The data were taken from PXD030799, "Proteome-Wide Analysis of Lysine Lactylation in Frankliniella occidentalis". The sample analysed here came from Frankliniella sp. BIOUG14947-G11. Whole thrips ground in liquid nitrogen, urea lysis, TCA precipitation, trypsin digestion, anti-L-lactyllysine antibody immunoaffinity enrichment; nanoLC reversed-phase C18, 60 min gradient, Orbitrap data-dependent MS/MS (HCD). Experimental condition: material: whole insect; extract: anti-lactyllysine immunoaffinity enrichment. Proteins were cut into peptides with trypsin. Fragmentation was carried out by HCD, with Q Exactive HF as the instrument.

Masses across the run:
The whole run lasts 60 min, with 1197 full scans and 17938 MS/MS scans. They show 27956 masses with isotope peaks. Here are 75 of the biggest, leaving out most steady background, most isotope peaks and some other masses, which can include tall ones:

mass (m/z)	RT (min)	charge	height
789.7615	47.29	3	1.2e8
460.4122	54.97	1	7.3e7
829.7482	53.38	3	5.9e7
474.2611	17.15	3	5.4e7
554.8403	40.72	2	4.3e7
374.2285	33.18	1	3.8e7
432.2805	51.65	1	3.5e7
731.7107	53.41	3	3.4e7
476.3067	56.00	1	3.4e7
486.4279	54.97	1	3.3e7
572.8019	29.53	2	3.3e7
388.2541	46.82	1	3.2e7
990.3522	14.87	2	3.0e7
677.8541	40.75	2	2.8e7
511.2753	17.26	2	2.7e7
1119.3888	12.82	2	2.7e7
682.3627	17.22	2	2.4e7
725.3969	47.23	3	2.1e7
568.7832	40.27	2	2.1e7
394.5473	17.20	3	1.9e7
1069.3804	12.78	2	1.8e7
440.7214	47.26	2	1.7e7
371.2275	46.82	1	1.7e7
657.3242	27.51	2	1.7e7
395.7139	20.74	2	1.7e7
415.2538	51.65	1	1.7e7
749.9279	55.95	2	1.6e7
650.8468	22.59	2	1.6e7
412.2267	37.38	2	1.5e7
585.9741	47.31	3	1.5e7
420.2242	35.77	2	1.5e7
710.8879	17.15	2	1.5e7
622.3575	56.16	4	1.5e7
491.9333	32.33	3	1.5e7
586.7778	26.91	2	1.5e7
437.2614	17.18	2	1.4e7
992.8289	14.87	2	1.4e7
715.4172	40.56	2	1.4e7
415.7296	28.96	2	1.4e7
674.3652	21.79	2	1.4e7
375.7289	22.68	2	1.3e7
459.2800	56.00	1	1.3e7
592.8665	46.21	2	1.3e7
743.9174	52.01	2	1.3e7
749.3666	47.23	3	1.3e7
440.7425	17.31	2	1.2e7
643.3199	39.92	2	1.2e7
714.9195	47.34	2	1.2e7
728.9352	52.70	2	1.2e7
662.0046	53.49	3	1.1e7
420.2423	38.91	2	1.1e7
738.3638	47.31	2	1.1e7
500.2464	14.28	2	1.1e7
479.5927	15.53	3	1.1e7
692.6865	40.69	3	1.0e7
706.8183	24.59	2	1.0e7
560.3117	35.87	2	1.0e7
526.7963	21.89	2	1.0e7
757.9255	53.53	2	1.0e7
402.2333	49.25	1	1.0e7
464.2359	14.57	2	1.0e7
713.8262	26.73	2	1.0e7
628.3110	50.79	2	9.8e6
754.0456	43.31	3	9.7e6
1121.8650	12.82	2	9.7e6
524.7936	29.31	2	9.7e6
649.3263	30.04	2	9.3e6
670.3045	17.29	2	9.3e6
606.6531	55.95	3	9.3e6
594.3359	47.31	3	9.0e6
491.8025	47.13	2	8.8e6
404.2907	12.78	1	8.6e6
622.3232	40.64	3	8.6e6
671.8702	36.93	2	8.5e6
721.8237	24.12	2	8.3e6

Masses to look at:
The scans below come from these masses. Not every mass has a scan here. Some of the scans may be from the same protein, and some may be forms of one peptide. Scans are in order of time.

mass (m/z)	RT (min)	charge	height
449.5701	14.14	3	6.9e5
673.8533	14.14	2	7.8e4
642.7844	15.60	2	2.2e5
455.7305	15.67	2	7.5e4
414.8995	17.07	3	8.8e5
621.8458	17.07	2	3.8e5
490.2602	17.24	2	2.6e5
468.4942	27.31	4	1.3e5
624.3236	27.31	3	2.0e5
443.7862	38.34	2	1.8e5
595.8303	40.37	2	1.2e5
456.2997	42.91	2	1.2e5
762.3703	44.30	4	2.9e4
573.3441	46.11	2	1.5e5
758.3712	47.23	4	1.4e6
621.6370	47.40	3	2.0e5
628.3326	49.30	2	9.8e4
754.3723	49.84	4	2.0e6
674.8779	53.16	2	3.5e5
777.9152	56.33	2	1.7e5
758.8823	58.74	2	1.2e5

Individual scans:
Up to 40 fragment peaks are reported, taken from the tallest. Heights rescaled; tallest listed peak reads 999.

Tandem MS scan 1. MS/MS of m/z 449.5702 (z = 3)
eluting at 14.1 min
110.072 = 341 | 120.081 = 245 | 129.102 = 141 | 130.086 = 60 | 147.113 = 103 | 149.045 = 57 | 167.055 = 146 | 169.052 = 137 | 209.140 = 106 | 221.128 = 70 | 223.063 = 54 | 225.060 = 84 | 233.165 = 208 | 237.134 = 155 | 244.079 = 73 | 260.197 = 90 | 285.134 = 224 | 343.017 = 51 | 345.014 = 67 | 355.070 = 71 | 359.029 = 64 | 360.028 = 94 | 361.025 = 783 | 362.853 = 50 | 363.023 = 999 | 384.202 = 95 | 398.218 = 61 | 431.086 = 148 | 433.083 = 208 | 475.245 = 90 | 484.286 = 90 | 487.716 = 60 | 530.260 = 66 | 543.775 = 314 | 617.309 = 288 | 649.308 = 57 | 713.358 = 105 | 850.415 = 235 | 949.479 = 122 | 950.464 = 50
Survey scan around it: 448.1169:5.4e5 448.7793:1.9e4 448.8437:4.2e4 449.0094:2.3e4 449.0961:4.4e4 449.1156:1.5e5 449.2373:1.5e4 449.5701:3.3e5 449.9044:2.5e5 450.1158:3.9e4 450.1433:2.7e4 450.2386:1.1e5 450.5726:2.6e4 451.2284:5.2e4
Putative IDs: {"IFHVHNDSHLK": 0.99}
Identified fragments:
147.113	y1+
260.197	y2+
484.286	y4+
713.358	y6+
850.415	y7+
949.479	y8+
475.245	y8++
543.775	y9++
362.853	y9+++
617.309	y10++
398.218	b3+
129.102	y1-H2O+
130.086	y1-NH3+
233.165	a2+
384.202	int FHV
110.072	imm H
120.081	imm F

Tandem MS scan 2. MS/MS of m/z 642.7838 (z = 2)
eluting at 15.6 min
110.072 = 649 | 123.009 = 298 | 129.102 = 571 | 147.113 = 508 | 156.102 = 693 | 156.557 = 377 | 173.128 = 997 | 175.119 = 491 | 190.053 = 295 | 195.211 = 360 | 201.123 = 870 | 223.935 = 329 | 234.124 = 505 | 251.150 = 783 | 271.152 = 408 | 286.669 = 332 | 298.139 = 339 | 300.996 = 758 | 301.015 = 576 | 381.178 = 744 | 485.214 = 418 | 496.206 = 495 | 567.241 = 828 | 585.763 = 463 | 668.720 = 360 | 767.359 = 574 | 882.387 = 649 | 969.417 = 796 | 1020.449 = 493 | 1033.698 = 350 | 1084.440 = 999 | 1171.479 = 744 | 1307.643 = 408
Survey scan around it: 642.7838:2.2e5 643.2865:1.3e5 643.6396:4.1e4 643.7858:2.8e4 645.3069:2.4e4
Putative IDs: {"LSDSDK(+72.02)ADM(+15.99)SK": 0.90}
Identified fragments:
147.113	y1+
381.178	y3+
496.206	y4+
567.241	y5+
767.359	y6+
882.387	y7+
969.417	y8+
485.214	y8++
1084.440	y9+
1171.479	y10+
201.123	b2+
129.102	y1-H2O+
1020.449	y9-CH4SO+
298.139	b3-H2O+
173.128	a2+

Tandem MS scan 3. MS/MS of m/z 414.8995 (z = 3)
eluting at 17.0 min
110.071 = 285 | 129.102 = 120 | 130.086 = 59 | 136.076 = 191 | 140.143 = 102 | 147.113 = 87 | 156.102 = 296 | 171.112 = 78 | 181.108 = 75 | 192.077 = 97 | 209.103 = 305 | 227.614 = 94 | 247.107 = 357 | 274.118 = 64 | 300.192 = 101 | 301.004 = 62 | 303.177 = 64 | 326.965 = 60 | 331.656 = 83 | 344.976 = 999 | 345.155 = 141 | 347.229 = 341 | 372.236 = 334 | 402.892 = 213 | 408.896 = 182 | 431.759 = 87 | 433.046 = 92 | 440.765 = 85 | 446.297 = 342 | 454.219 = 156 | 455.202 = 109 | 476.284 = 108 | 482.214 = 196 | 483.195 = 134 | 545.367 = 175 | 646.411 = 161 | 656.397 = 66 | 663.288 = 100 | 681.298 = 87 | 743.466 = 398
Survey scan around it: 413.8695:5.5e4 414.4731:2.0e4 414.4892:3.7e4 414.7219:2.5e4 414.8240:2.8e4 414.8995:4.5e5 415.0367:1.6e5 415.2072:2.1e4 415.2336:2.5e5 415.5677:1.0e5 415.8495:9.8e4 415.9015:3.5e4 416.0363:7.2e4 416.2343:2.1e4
Putative IDs: {"QYAHPTVVK(+72.02)K": 0.90}
Identified fragments:
147.113	y1+
347.229	y2+
446.297	y3+
545.367	y4+
646.411	y5+
743.466	y6+
372.236	y6++
440.765	y7++
476.284	y8++
129.102	y1-H2O+
130.086	y1-NH3+
431.759	y7-H2O++
274.118	b2-H2O+
345.155	b3-H2O+
482.214	b4-H2O+
483.195	b4-NH3+
681.298	b6-NH3+
408.896	precursor-H2O+++
181.108	int AH-CO
209.103	int AH
300.192	int VK(+72.02)
110.071	imm H
136.076	imm Y

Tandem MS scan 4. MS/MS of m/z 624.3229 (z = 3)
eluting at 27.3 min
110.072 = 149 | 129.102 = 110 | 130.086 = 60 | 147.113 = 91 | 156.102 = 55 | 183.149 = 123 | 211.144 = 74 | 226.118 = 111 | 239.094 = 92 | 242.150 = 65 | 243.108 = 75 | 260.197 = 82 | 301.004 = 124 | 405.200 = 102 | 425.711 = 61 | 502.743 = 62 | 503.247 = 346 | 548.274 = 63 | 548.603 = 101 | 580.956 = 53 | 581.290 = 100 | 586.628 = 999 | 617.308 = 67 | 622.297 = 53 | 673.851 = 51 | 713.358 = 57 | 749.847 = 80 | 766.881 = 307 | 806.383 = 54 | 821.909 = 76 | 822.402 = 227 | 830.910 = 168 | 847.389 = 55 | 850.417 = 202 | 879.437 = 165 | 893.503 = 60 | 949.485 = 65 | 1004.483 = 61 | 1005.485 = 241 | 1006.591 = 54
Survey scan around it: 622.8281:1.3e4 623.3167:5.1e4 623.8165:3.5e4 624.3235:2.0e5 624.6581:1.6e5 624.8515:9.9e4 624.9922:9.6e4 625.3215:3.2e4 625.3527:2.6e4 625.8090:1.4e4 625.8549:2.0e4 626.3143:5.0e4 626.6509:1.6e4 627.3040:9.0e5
Compared with scan 1, the neutral mass is about 524.26 Da heavier. Shared peaks include that scan's y1+, y2+, y6+, y7+, y8+ and y10++.
Putative IDs: {"LPQGEIFHVHNDSHLK": 0.99}
Identified fragments:
147.113	y1+
260.197	y2+
713.358	y6+
850.417	y7+
425.711	y7++
949.485	y8+
617.308	y10++
673.851	y11++
766.881	y13++
830.910	y14++
879.437	y15++
586.628	y15+++
211.144	b2+
806.383	b14++
129.102	y1-H2O+
130.086	y1-NH3+
821.909	y14-H2O++
822.402	y14-NH3++
183.149	a2+
226.118	int PQ
110.072	imm H

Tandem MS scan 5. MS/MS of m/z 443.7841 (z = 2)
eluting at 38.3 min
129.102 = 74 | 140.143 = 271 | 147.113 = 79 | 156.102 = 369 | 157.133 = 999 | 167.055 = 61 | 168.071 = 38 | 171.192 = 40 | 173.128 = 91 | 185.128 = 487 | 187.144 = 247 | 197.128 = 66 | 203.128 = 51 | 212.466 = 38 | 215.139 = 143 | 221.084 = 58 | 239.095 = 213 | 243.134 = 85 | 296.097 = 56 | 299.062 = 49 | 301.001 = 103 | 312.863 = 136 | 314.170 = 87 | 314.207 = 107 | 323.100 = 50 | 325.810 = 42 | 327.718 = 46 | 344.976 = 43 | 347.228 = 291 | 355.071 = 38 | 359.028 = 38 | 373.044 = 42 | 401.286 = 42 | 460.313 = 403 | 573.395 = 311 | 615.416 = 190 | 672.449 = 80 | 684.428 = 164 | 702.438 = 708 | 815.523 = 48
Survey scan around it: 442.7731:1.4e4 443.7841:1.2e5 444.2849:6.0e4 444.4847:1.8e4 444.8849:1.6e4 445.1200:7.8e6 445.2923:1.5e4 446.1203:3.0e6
Putative IDs: {"ALEILK(+72.02)K": 0.90}
Identified fragments:
147.113	y1+
347.228	y2+
460.313	y3+
573.395	y4+
702.438	y5+
815.523	y6+
185.128	b2+
314.170	b3+
129.102	y1-H2O+
684.428	y5-H2O+
157.133	a2+
215.139	int LE-CO
243.134	int LE
314.207	int LK(+72.02)

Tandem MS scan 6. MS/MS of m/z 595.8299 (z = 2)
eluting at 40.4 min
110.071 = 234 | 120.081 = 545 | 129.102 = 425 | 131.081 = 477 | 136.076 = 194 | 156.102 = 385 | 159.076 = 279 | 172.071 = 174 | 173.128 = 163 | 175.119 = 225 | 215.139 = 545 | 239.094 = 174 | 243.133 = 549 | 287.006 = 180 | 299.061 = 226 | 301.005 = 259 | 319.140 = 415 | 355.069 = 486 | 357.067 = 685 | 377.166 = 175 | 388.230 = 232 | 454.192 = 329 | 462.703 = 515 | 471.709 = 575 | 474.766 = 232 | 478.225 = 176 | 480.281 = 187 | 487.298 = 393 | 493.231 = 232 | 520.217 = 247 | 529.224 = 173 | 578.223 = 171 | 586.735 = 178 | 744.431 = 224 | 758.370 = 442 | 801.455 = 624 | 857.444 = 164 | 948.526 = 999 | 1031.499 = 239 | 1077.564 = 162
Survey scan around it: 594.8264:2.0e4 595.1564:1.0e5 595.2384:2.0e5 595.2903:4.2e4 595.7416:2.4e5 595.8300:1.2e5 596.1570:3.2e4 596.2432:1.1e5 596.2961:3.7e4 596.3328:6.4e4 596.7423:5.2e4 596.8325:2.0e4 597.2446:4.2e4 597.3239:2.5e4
Putative IDs: {"IEFGGK(+72.02)VVNR": 0.90}
Identified fragments:
175.119	y1+
388.230	y3+
487.298	y4+
744.431	y6+
801.455	y7+
948.526	y8+
474.766	y8++
1077.564	y9+
243.133	b2+
215.139	a2+
120.081	imm F

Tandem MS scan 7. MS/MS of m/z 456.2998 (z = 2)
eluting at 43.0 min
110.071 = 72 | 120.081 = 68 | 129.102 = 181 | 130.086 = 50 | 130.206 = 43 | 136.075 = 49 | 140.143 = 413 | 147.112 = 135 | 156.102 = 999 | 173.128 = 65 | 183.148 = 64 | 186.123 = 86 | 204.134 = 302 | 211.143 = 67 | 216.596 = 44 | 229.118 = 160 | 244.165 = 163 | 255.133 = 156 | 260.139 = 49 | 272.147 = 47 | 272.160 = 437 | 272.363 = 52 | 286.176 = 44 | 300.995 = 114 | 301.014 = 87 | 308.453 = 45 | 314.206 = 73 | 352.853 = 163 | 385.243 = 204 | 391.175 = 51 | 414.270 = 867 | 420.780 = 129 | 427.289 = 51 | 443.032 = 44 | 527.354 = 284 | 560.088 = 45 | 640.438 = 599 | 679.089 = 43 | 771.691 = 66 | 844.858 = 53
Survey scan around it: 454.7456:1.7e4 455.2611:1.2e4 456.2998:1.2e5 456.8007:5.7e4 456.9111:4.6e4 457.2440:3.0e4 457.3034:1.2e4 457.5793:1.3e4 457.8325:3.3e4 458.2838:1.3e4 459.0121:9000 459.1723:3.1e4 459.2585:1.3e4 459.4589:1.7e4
Putative IDs: {"AK(+72.02)LLPLGK": 0.90}
Identified fragments:
147.112	y1+
204.134	y2+
414.270	y4+
527.354	y5+
640.438	y6+
420.780	y7++
272.160	b2+
385.243	b3+
129.102	y1-H2O+
130.086	y1-NH3+
186.123	y2-H2O+
255.133	b2-NH3+
244.165	a2+
183.148	int LP-CO
211.143	int LP
314.206	int K(+72.02)L
427.289	int K(+72.02)LL

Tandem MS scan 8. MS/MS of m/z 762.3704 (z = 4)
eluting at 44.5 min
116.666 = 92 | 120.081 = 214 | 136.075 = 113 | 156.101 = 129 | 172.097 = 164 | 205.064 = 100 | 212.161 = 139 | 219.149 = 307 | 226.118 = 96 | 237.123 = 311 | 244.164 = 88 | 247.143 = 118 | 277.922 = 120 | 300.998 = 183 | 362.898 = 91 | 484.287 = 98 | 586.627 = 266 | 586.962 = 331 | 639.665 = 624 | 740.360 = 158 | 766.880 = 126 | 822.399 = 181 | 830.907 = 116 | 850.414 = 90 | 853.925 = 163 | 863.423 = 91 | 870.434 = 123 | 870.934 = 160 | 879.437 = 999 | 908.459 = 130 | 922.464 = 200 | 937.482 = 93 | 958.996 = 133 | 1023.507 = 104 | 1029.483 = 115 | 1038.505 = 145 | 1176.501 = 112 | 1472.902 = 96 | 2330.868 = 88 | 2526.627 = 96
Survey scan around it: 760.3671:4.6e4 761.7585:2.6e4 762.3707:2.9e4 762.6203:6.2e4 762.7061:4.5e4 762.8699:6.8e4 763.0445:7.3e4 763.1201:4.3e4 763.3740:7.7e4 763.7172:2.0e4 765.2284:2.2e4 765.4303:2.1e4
Putative IDs: {"FVSM(+15.99)YK(+86.04)Q(+0.98)GMLPQGEIFHVHNDSHLK with an M+1 precursor": 0.35}
Identified fragments:
484.287	y4+
850.414	y7+
766.880	y13++
830.907	y14++
879.437	y15++
586.627	y15+++
247.143	b2+
822.399	y14-NH3++
870.434	y15-H2O++
219.149	a2+
226.118	int PQ
120.081	imm F
136.075	imm Y
586.962	y15+++ M+1
870.934	y15-H2O++ M+1

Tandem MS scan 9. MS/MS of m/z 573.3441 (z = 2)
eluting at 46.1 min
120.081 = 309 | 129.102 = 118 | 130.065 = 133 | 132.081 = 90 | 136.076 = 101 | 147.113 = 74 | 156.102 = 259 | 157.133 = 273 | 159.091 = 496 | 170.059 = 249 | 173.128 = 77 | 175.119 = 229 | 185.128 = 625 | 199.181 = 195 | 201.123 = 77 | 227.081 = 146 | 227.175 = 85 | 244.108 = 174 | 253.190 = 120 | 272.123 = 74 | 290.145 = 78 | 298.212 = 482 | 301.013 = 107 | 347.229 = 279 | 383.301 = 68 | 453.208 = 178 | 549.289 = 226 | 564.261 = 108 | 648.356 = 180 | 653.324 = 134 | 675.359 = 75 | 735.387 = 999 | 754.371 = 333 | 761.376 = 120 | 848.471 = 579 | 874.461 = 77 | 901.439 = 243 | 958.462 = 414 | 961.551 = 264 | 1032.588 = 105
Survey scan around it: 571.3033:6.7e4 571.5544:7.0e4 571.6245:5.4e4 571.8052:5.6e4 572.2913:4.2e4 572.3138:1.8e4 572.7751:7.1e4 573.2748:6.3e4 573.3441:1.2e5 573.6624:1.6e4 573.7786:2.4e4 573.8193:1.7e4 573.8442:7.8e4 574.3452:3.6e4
Putative IDs: {"LALLSVSDK(+72.02)K": 0.75}
Identified fragments:
147.113	y1+
347.229	y2+
549.289	y4+
648.356	y5+
735.387	y6+
848.471	y7+
961.551	y8+
1032.588	y9+
185.128	b2+
298.212	b3+
129.102	y1-H2O+
157.133	a2+
173.128	int LS-CO
199.181	int LL-CO
201.123	int LS
227.175	int LL

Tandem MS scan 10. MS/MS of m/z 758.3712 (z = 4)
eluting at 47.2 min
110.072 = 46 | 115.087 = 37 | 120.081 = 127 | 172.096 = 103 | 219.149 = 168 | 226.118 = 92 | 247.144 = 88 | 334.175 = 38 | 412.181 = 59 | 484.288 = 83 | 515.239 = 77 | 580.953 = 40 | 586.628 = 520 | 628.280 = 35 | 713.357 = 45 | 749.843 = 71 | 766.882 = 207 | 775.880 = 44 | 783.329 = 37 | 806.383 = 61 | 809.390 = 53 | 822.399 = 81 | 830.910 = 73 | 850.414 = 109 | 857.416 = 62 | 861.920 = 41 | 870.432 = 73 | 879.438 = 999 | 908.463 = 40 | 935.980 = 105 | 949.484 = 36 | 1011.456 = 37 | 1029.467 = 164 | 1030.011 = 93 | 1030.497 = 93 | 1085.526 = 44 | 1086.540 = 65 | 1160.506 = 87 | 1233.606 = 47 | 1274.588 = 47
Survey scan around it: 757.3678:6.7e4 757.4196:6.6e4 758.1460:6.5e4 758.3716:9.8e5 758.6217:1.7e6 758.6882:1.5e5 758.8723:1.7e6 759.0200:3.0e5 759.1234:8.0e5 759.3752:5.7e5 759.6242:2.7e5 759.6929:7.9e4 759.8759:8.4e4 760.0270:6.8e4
Relative to scan 4, the neutral mass is about 1159.51 Da heavier. Shared peaks include that scan's y6+, y7+, y8+, y13++, y14++, y15++ and y15+++.
Putative IDs: {"FVSM(+15.99)YK(+72.02)QGMLPQGEIFHVHNDSHLK": 0.75}
Identified fragments:
484.288	y4+
713.357	y6+
850.414	y7+
949.484	y8+
1086.540	y9+
1233.606	y10+
766.882	y13++
830.910	y14++
879.438	y15++
586.628	y15+++
935.980	y16++
1030.011	y18++
247.144	b2+
334.175	b3+
1029.467	b8+
515.239	b8++
1160.506	b9+
822.399	y14-NH3++
870.432	y15-H2O++
1085.526	y19-NH3++
1011.456	b8-H2O+
219.149	a2+
226.118	int PQ
412.181	int PQGE
110.072	imm H
120.081	imm F

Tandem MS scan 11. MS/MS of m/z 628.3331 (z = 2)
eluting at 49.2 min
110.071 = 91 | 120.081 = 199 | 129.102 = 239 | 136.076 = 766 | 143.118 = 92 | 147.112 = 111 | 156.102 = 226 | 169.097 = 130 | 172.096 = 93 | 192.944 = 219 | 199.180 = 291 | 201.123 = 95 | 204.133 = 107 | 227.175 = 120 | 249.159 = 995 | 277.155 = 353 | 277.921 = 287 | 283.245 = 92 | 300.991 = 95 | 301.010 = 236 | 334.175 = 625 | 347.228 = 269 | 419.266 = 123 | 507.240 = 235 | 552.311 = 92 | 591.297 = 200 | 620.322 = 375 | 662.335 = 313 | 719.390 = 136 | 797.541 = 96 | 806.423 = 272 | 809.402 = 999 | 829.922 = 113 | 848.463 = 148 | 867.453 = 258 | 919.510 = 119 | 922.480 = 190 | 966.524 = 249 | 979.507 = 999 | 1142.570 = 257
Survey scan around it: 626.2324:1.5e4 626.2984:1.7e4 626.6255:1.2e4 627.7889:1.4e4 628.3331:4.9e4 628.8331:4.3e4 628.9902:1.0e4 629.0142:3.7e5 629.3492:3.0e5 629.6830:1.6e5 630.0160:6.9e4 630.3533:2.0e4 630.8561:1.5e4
Putative IDs: {"LYGIFADEK(+72.02)K": 0.90}
Identified fragments:
147.112	y1+
347.228	y2+
591.297	y4+
662.335	y5+
809.402	y6+
922.480	y7+
979.507	y8+
1142.570	y9+
277.155	b2+
334.175	b3+
129.102	y1-H2O+
249.159	a2+
120.081	imm F
136.076	imm Y

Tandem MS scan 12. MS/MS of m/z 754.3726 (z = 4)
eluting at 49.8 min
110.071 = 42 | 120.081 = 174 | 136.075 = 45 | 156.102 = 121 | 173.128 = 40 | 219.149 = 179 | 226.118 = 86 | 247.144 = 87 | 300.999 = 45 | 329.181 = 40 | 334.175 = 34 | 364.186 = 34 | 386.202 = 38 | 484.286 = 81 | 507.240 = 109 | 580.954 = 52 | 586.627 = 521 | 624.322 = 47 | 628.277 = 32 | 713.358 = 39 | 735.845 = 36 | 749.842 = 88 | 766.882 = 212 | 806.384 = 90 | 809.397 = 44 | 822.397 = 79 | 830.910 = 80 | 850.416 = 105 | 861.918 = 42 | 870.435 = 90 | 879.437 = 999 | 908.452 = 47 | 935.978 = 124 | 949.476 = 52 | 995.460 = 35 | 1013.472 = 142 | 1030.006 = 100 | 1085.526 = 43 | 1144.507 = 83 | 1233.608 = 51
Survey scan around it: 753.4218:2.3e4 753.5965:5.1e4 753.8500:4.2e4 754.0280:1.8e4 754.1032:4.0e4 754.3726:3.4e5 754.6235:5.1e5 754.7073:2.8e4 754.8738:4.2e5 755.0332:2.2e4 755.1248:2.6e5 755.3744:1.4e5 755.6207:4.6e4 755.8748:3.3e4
Against scan 4, the neutral mass is about 1143.51 Da heavier. The peaks in common include scan 4's y6+, y7+, y8+, y13++, y14++, y15++ and y15+++.
Putative IDs: {"FVSMYK(+72.02)QGMLPQGEIFHVHNDSHLK": 0.80}
Identified fragments:
484.286	y4+
713.358	y6+
850.416	y7+
949.476	y8+
1233.608	y10+
766.882	y13++
830.910	y14++
879.437	y15++
586.627	y15+++
935.978	y16++
624.322	y16+++
1030.006	y18++
247.144	b2+
334.175	b3+
628.277	b5+
1013.472	b8+
507.240	b8++
1144.507	b9+
822.397	y14-NH3++
870.435	y15-H2O++
1085.526	y19-NH3++
995.460	b8-H2O+
219.149	a2+
226.118	int PQ
329.181	int K(+72.02)Q
364.186	int YK(+72.02)
386.202	int K(+72.02)QG
110.071	imm H
120.081	imm F
136.075	imm Y

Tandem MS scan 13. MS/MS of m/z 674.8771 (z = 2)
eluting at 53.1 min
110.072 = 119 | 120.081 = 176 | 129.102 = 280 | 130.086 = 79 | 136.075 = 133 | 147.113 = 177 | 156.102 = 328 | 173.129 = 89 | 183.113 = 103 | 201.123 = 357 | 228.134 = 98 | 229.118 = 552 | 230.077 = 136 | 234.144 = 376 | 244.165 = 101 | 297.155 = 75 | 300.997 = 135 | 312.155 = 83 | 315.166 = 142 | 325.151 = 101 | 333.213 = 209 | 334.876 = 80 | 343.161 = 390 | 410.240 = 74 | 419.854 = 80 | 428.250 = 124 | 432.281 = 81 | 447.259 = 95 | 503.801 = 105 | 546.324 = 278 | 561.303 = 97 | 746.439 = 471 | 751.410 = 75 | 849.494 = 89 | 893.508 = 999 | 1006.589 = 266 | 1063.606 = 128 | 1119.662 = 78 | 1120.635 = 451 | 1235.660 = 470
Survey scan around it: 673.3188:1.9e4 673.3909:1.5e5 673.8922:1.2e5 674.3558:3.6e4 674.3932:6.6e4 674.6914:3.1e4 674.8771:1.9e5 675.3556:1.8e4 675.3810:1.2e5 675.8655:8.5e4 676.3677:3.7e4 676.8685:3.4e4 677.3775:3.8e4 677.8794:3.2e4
Putative IDs: {"IDGGLFK(+72.02)NVVSK": 0.90}
Identified fragments:
147.113	y1+
234.144	y2+
333.213	y3+
432.281	y4+
546.324	y5+
746.439	y6+
893.508	y7+
447.259	y7++
1006.589	y8+
503.801	y8++
1063.606	y9+
1120.635	y10+
1235.660	y11+
229.118	b2+
343.161	b4+
129.102	y1-H2O+
130.086	y1-NH3+
325.151	b4-H2O+
201.123	a2+
315.166	a4+
228.134	int GGL
230.077	int DGG
561.303	int FK(+72.02)NV
120.081	imm F

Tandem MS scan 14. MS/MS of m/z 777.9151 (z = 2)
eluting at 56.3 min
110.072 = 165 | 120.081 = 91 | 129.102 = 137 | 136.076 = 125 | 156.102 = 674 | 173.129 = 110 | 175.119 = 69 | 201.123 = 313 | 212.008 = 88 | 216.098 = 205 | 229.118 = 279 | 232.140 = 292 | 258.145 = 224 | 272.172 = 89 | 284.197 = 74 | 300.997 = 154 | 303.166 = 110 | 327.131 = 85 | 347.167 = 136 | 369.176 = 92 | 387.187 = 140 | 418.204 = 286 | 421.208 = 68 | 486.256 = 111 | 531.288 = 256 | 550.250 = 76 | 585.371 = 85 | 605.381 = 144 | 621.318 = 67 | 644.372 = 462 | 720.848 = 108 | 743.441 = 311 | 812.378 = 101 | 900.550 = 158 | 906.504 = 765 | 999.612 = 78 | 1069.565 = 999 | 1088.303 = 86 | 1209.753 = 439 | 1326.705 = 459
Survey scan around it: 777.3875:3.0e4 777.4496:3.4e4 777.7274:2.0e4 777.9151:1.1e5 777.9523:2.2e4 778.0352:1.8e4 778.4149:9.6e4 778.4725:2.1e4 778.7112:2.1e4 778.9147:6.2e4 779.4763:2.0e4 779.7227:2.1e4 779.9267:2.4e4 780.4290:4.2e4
Putative IDs: {"VEGK(+72.02)YYVLLADGR": 0.90}
Identified fragments:
175.119	y1+
232.140	y2+
347.167	y3+
418.204	y4+
531.288	y5+
644.372	y6+
743.441	y7+
906.504	y8+
1069.565	y9+
1326.705	y11+
229.118	b2+
486.256	b4+
812.378	b6+
201.123	a2+
258.145	a3+
327.131	int YY
369.176	int EGK(+72.02)-H2O
387.187	int EGK(+72.02)
421.208	int GK(+72.02)Y
550.250	int EGK(+72.02)Y
136.076	imm Y

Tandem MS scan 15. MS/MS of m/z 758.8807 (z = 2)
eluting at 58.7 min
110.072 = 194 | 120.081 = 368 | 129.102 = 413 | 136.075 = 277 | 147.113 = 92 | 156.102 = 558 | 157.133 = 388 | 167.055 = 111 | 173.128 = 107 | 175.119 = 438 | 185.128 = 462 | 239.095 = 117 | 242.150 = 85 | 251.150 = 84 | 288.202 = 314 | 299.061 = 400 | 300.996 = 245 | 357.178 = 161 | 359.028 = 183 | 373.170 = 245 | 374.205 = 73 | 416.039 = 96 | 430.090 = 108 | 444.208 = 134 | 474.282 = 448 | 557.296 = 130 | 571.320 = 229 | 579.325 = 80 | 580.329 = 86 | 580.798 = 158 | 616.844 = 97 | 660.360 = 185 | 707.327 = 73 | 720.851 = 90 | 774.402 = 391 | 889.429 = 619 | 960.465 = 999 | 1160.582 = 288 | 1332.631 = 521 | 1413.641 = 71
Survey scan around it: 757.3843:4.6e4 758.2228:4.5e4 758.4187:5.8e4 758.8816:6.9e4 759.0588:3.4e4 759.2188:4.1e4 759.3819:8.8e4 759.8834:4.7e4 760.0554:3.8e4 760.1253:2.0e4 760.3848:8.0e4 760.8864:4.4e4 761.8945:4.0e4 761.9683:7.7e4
Putative IDs: {"LAGDK(+72.02)ADNWWLR": 0.90}
Identified fragments:
175.119	y1+
288.202	y2+
474.282	y3+
660.360	y4+
774.402	y5+
889.429	y6+
960.465	y7+
1160.582	y8+
580.798	y8++
1332.631	y10+
185.128	b2+
242.150	b3+
357.178	b4+
557.296	b5+
157.133	a2+
373.170	int GDK(+72.02)
444.208	int AGDK(+72.02)

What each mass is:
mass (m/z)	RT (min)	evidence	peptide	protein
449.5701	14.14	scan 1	IFHVHNDSHLK	Basic juvenile hormone-suppressible protein 2-like (A0A9C6U9M6)
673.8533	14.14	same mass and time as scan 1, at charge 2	IFHVHNDSHLK	Basic juvenile hormone-suppressible protein 2-like (A0A9C6U9M6)
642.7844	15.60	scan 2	LSDSDK(+72.02)ADM(+15.99)SK	Bifunctional purine biosynthesis protein ATIC (A0A6J1SLR2)
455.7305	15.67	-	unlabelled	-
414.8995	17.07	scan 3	QYAHPTVVK(+72.02)K	Basic juvenile hormone-suppressible protein 2-like (A0A9C6U9M6)
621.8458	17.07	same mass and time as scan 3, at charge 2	QYAHPTVVK(+72.02)K	Basic juvenile hormone-suppressible protein 2-like (A0A9C6U9M6)
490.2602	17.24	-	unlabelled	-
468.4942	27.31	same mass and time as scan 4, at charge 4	LPQGEIFHVHNDSHLK	Basic juvenile hormone-suppressible protein 2-like (A0A9C6U9M6)
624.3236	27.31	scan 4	LPQGEIFHVHNDSHLK	Basic juvenile hormone-suppressible protein 2-like (A0A9C6U9M6)
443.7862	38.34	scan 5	ALEILK(+72.02)K	Bifunctional purine biosynthesis protein ATIC (A0A6J1SLR2)
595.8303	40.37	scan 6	IEFGGK(+72.02)VVNR	aldehyde dehydrogenase (NAD(+)) (A0A6J1S810)
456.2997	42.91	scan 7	AK(+72.02)LLPLGK	aldehyde dehydrogenase (NAD(+)) (A0A6J1S810)
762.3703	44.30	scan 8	FVSM(+15.99)YK(+86.04)Q(+0.98)GMLPQGEIFHVHNDSHLK with an M+1 precursor (only a guess)	Basic juvenile hormone-suppressible protein 2-like (A0A9C6U9M6), if the peptide is right
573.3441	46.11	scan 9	LALLSVSDK(+72.02)K (uncertain)	Bifunctional purine biosynthesis protein ATIC (A0A6J1SLR2), if the peptide is right
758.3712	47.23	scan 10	FVSM(+15.99)YK(+72.02)QGMLPQGEIFHVHNDSHLK (uncertain)	Basic juvenile hormone-suppressible protein 2-like (A0A9C6U9M6), if the peptide is right
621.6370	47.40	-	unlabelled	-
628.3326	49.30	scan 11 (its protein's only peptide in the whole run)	LYGIFADEK(+72.02)K	Protein obstructor-E isoform X1 (A0A9C6TVT5) (rests on one peptide)
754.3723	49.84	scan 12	FVSMYK(+72.02)QGMLPQGEIFHVHNDSHLK (uncertain)	Basic juvenile hormone-suppressible protein 2-like (A0A9C6U9M6), if the peptide is right
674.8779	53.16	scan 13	IDGGLFK(+72.02)NVVSK	Bifunctional purine biosynthesis protein ATIC (A0A6J1SLR2)
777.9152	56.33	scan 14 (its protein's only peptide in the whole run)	VEGK(+72.02)YYVLLADGR	Uncharacterized protein LOC127749122 (A0A9C6WUT2) (rests on one peptide)
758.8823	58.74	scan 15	LAGDK(+72.02)ADNWWLR	Bifunctional purine biosynthesis protein ATIC (A0A6J1SLR2)

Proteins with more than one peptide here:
- Scans 1, 3 and 4: 3 peptides of Basic juvenile hormone-suppressible protein 2-like (LOC113216224, A0A9C6U9M6, Frankliniella occidentalis). These scans cover residues 78-87 and 97-112 of its 213 residues. Scans 8, 10 and 12 may belong here too.
- Scans 2, 5, 13 and 15: 4 peptides of Bifunctional purine biosynthesis protein ATIC (LOC113208865, A0A6J1SLR2, Frankliniella occidentalis). These scans cover residues 81-91, 351-357, 396-407 and 458-469 of its 593 residues. Scan 9 may belong here too.
- Scans 6 and 7: 2 peptides of aldehyde dehydrogenase (NAD(+)) (LOC113204404, A0A6J1S810, Frankliniella occidentalis). These scans cover residues 122-129 and 396-405 of its 540 residues.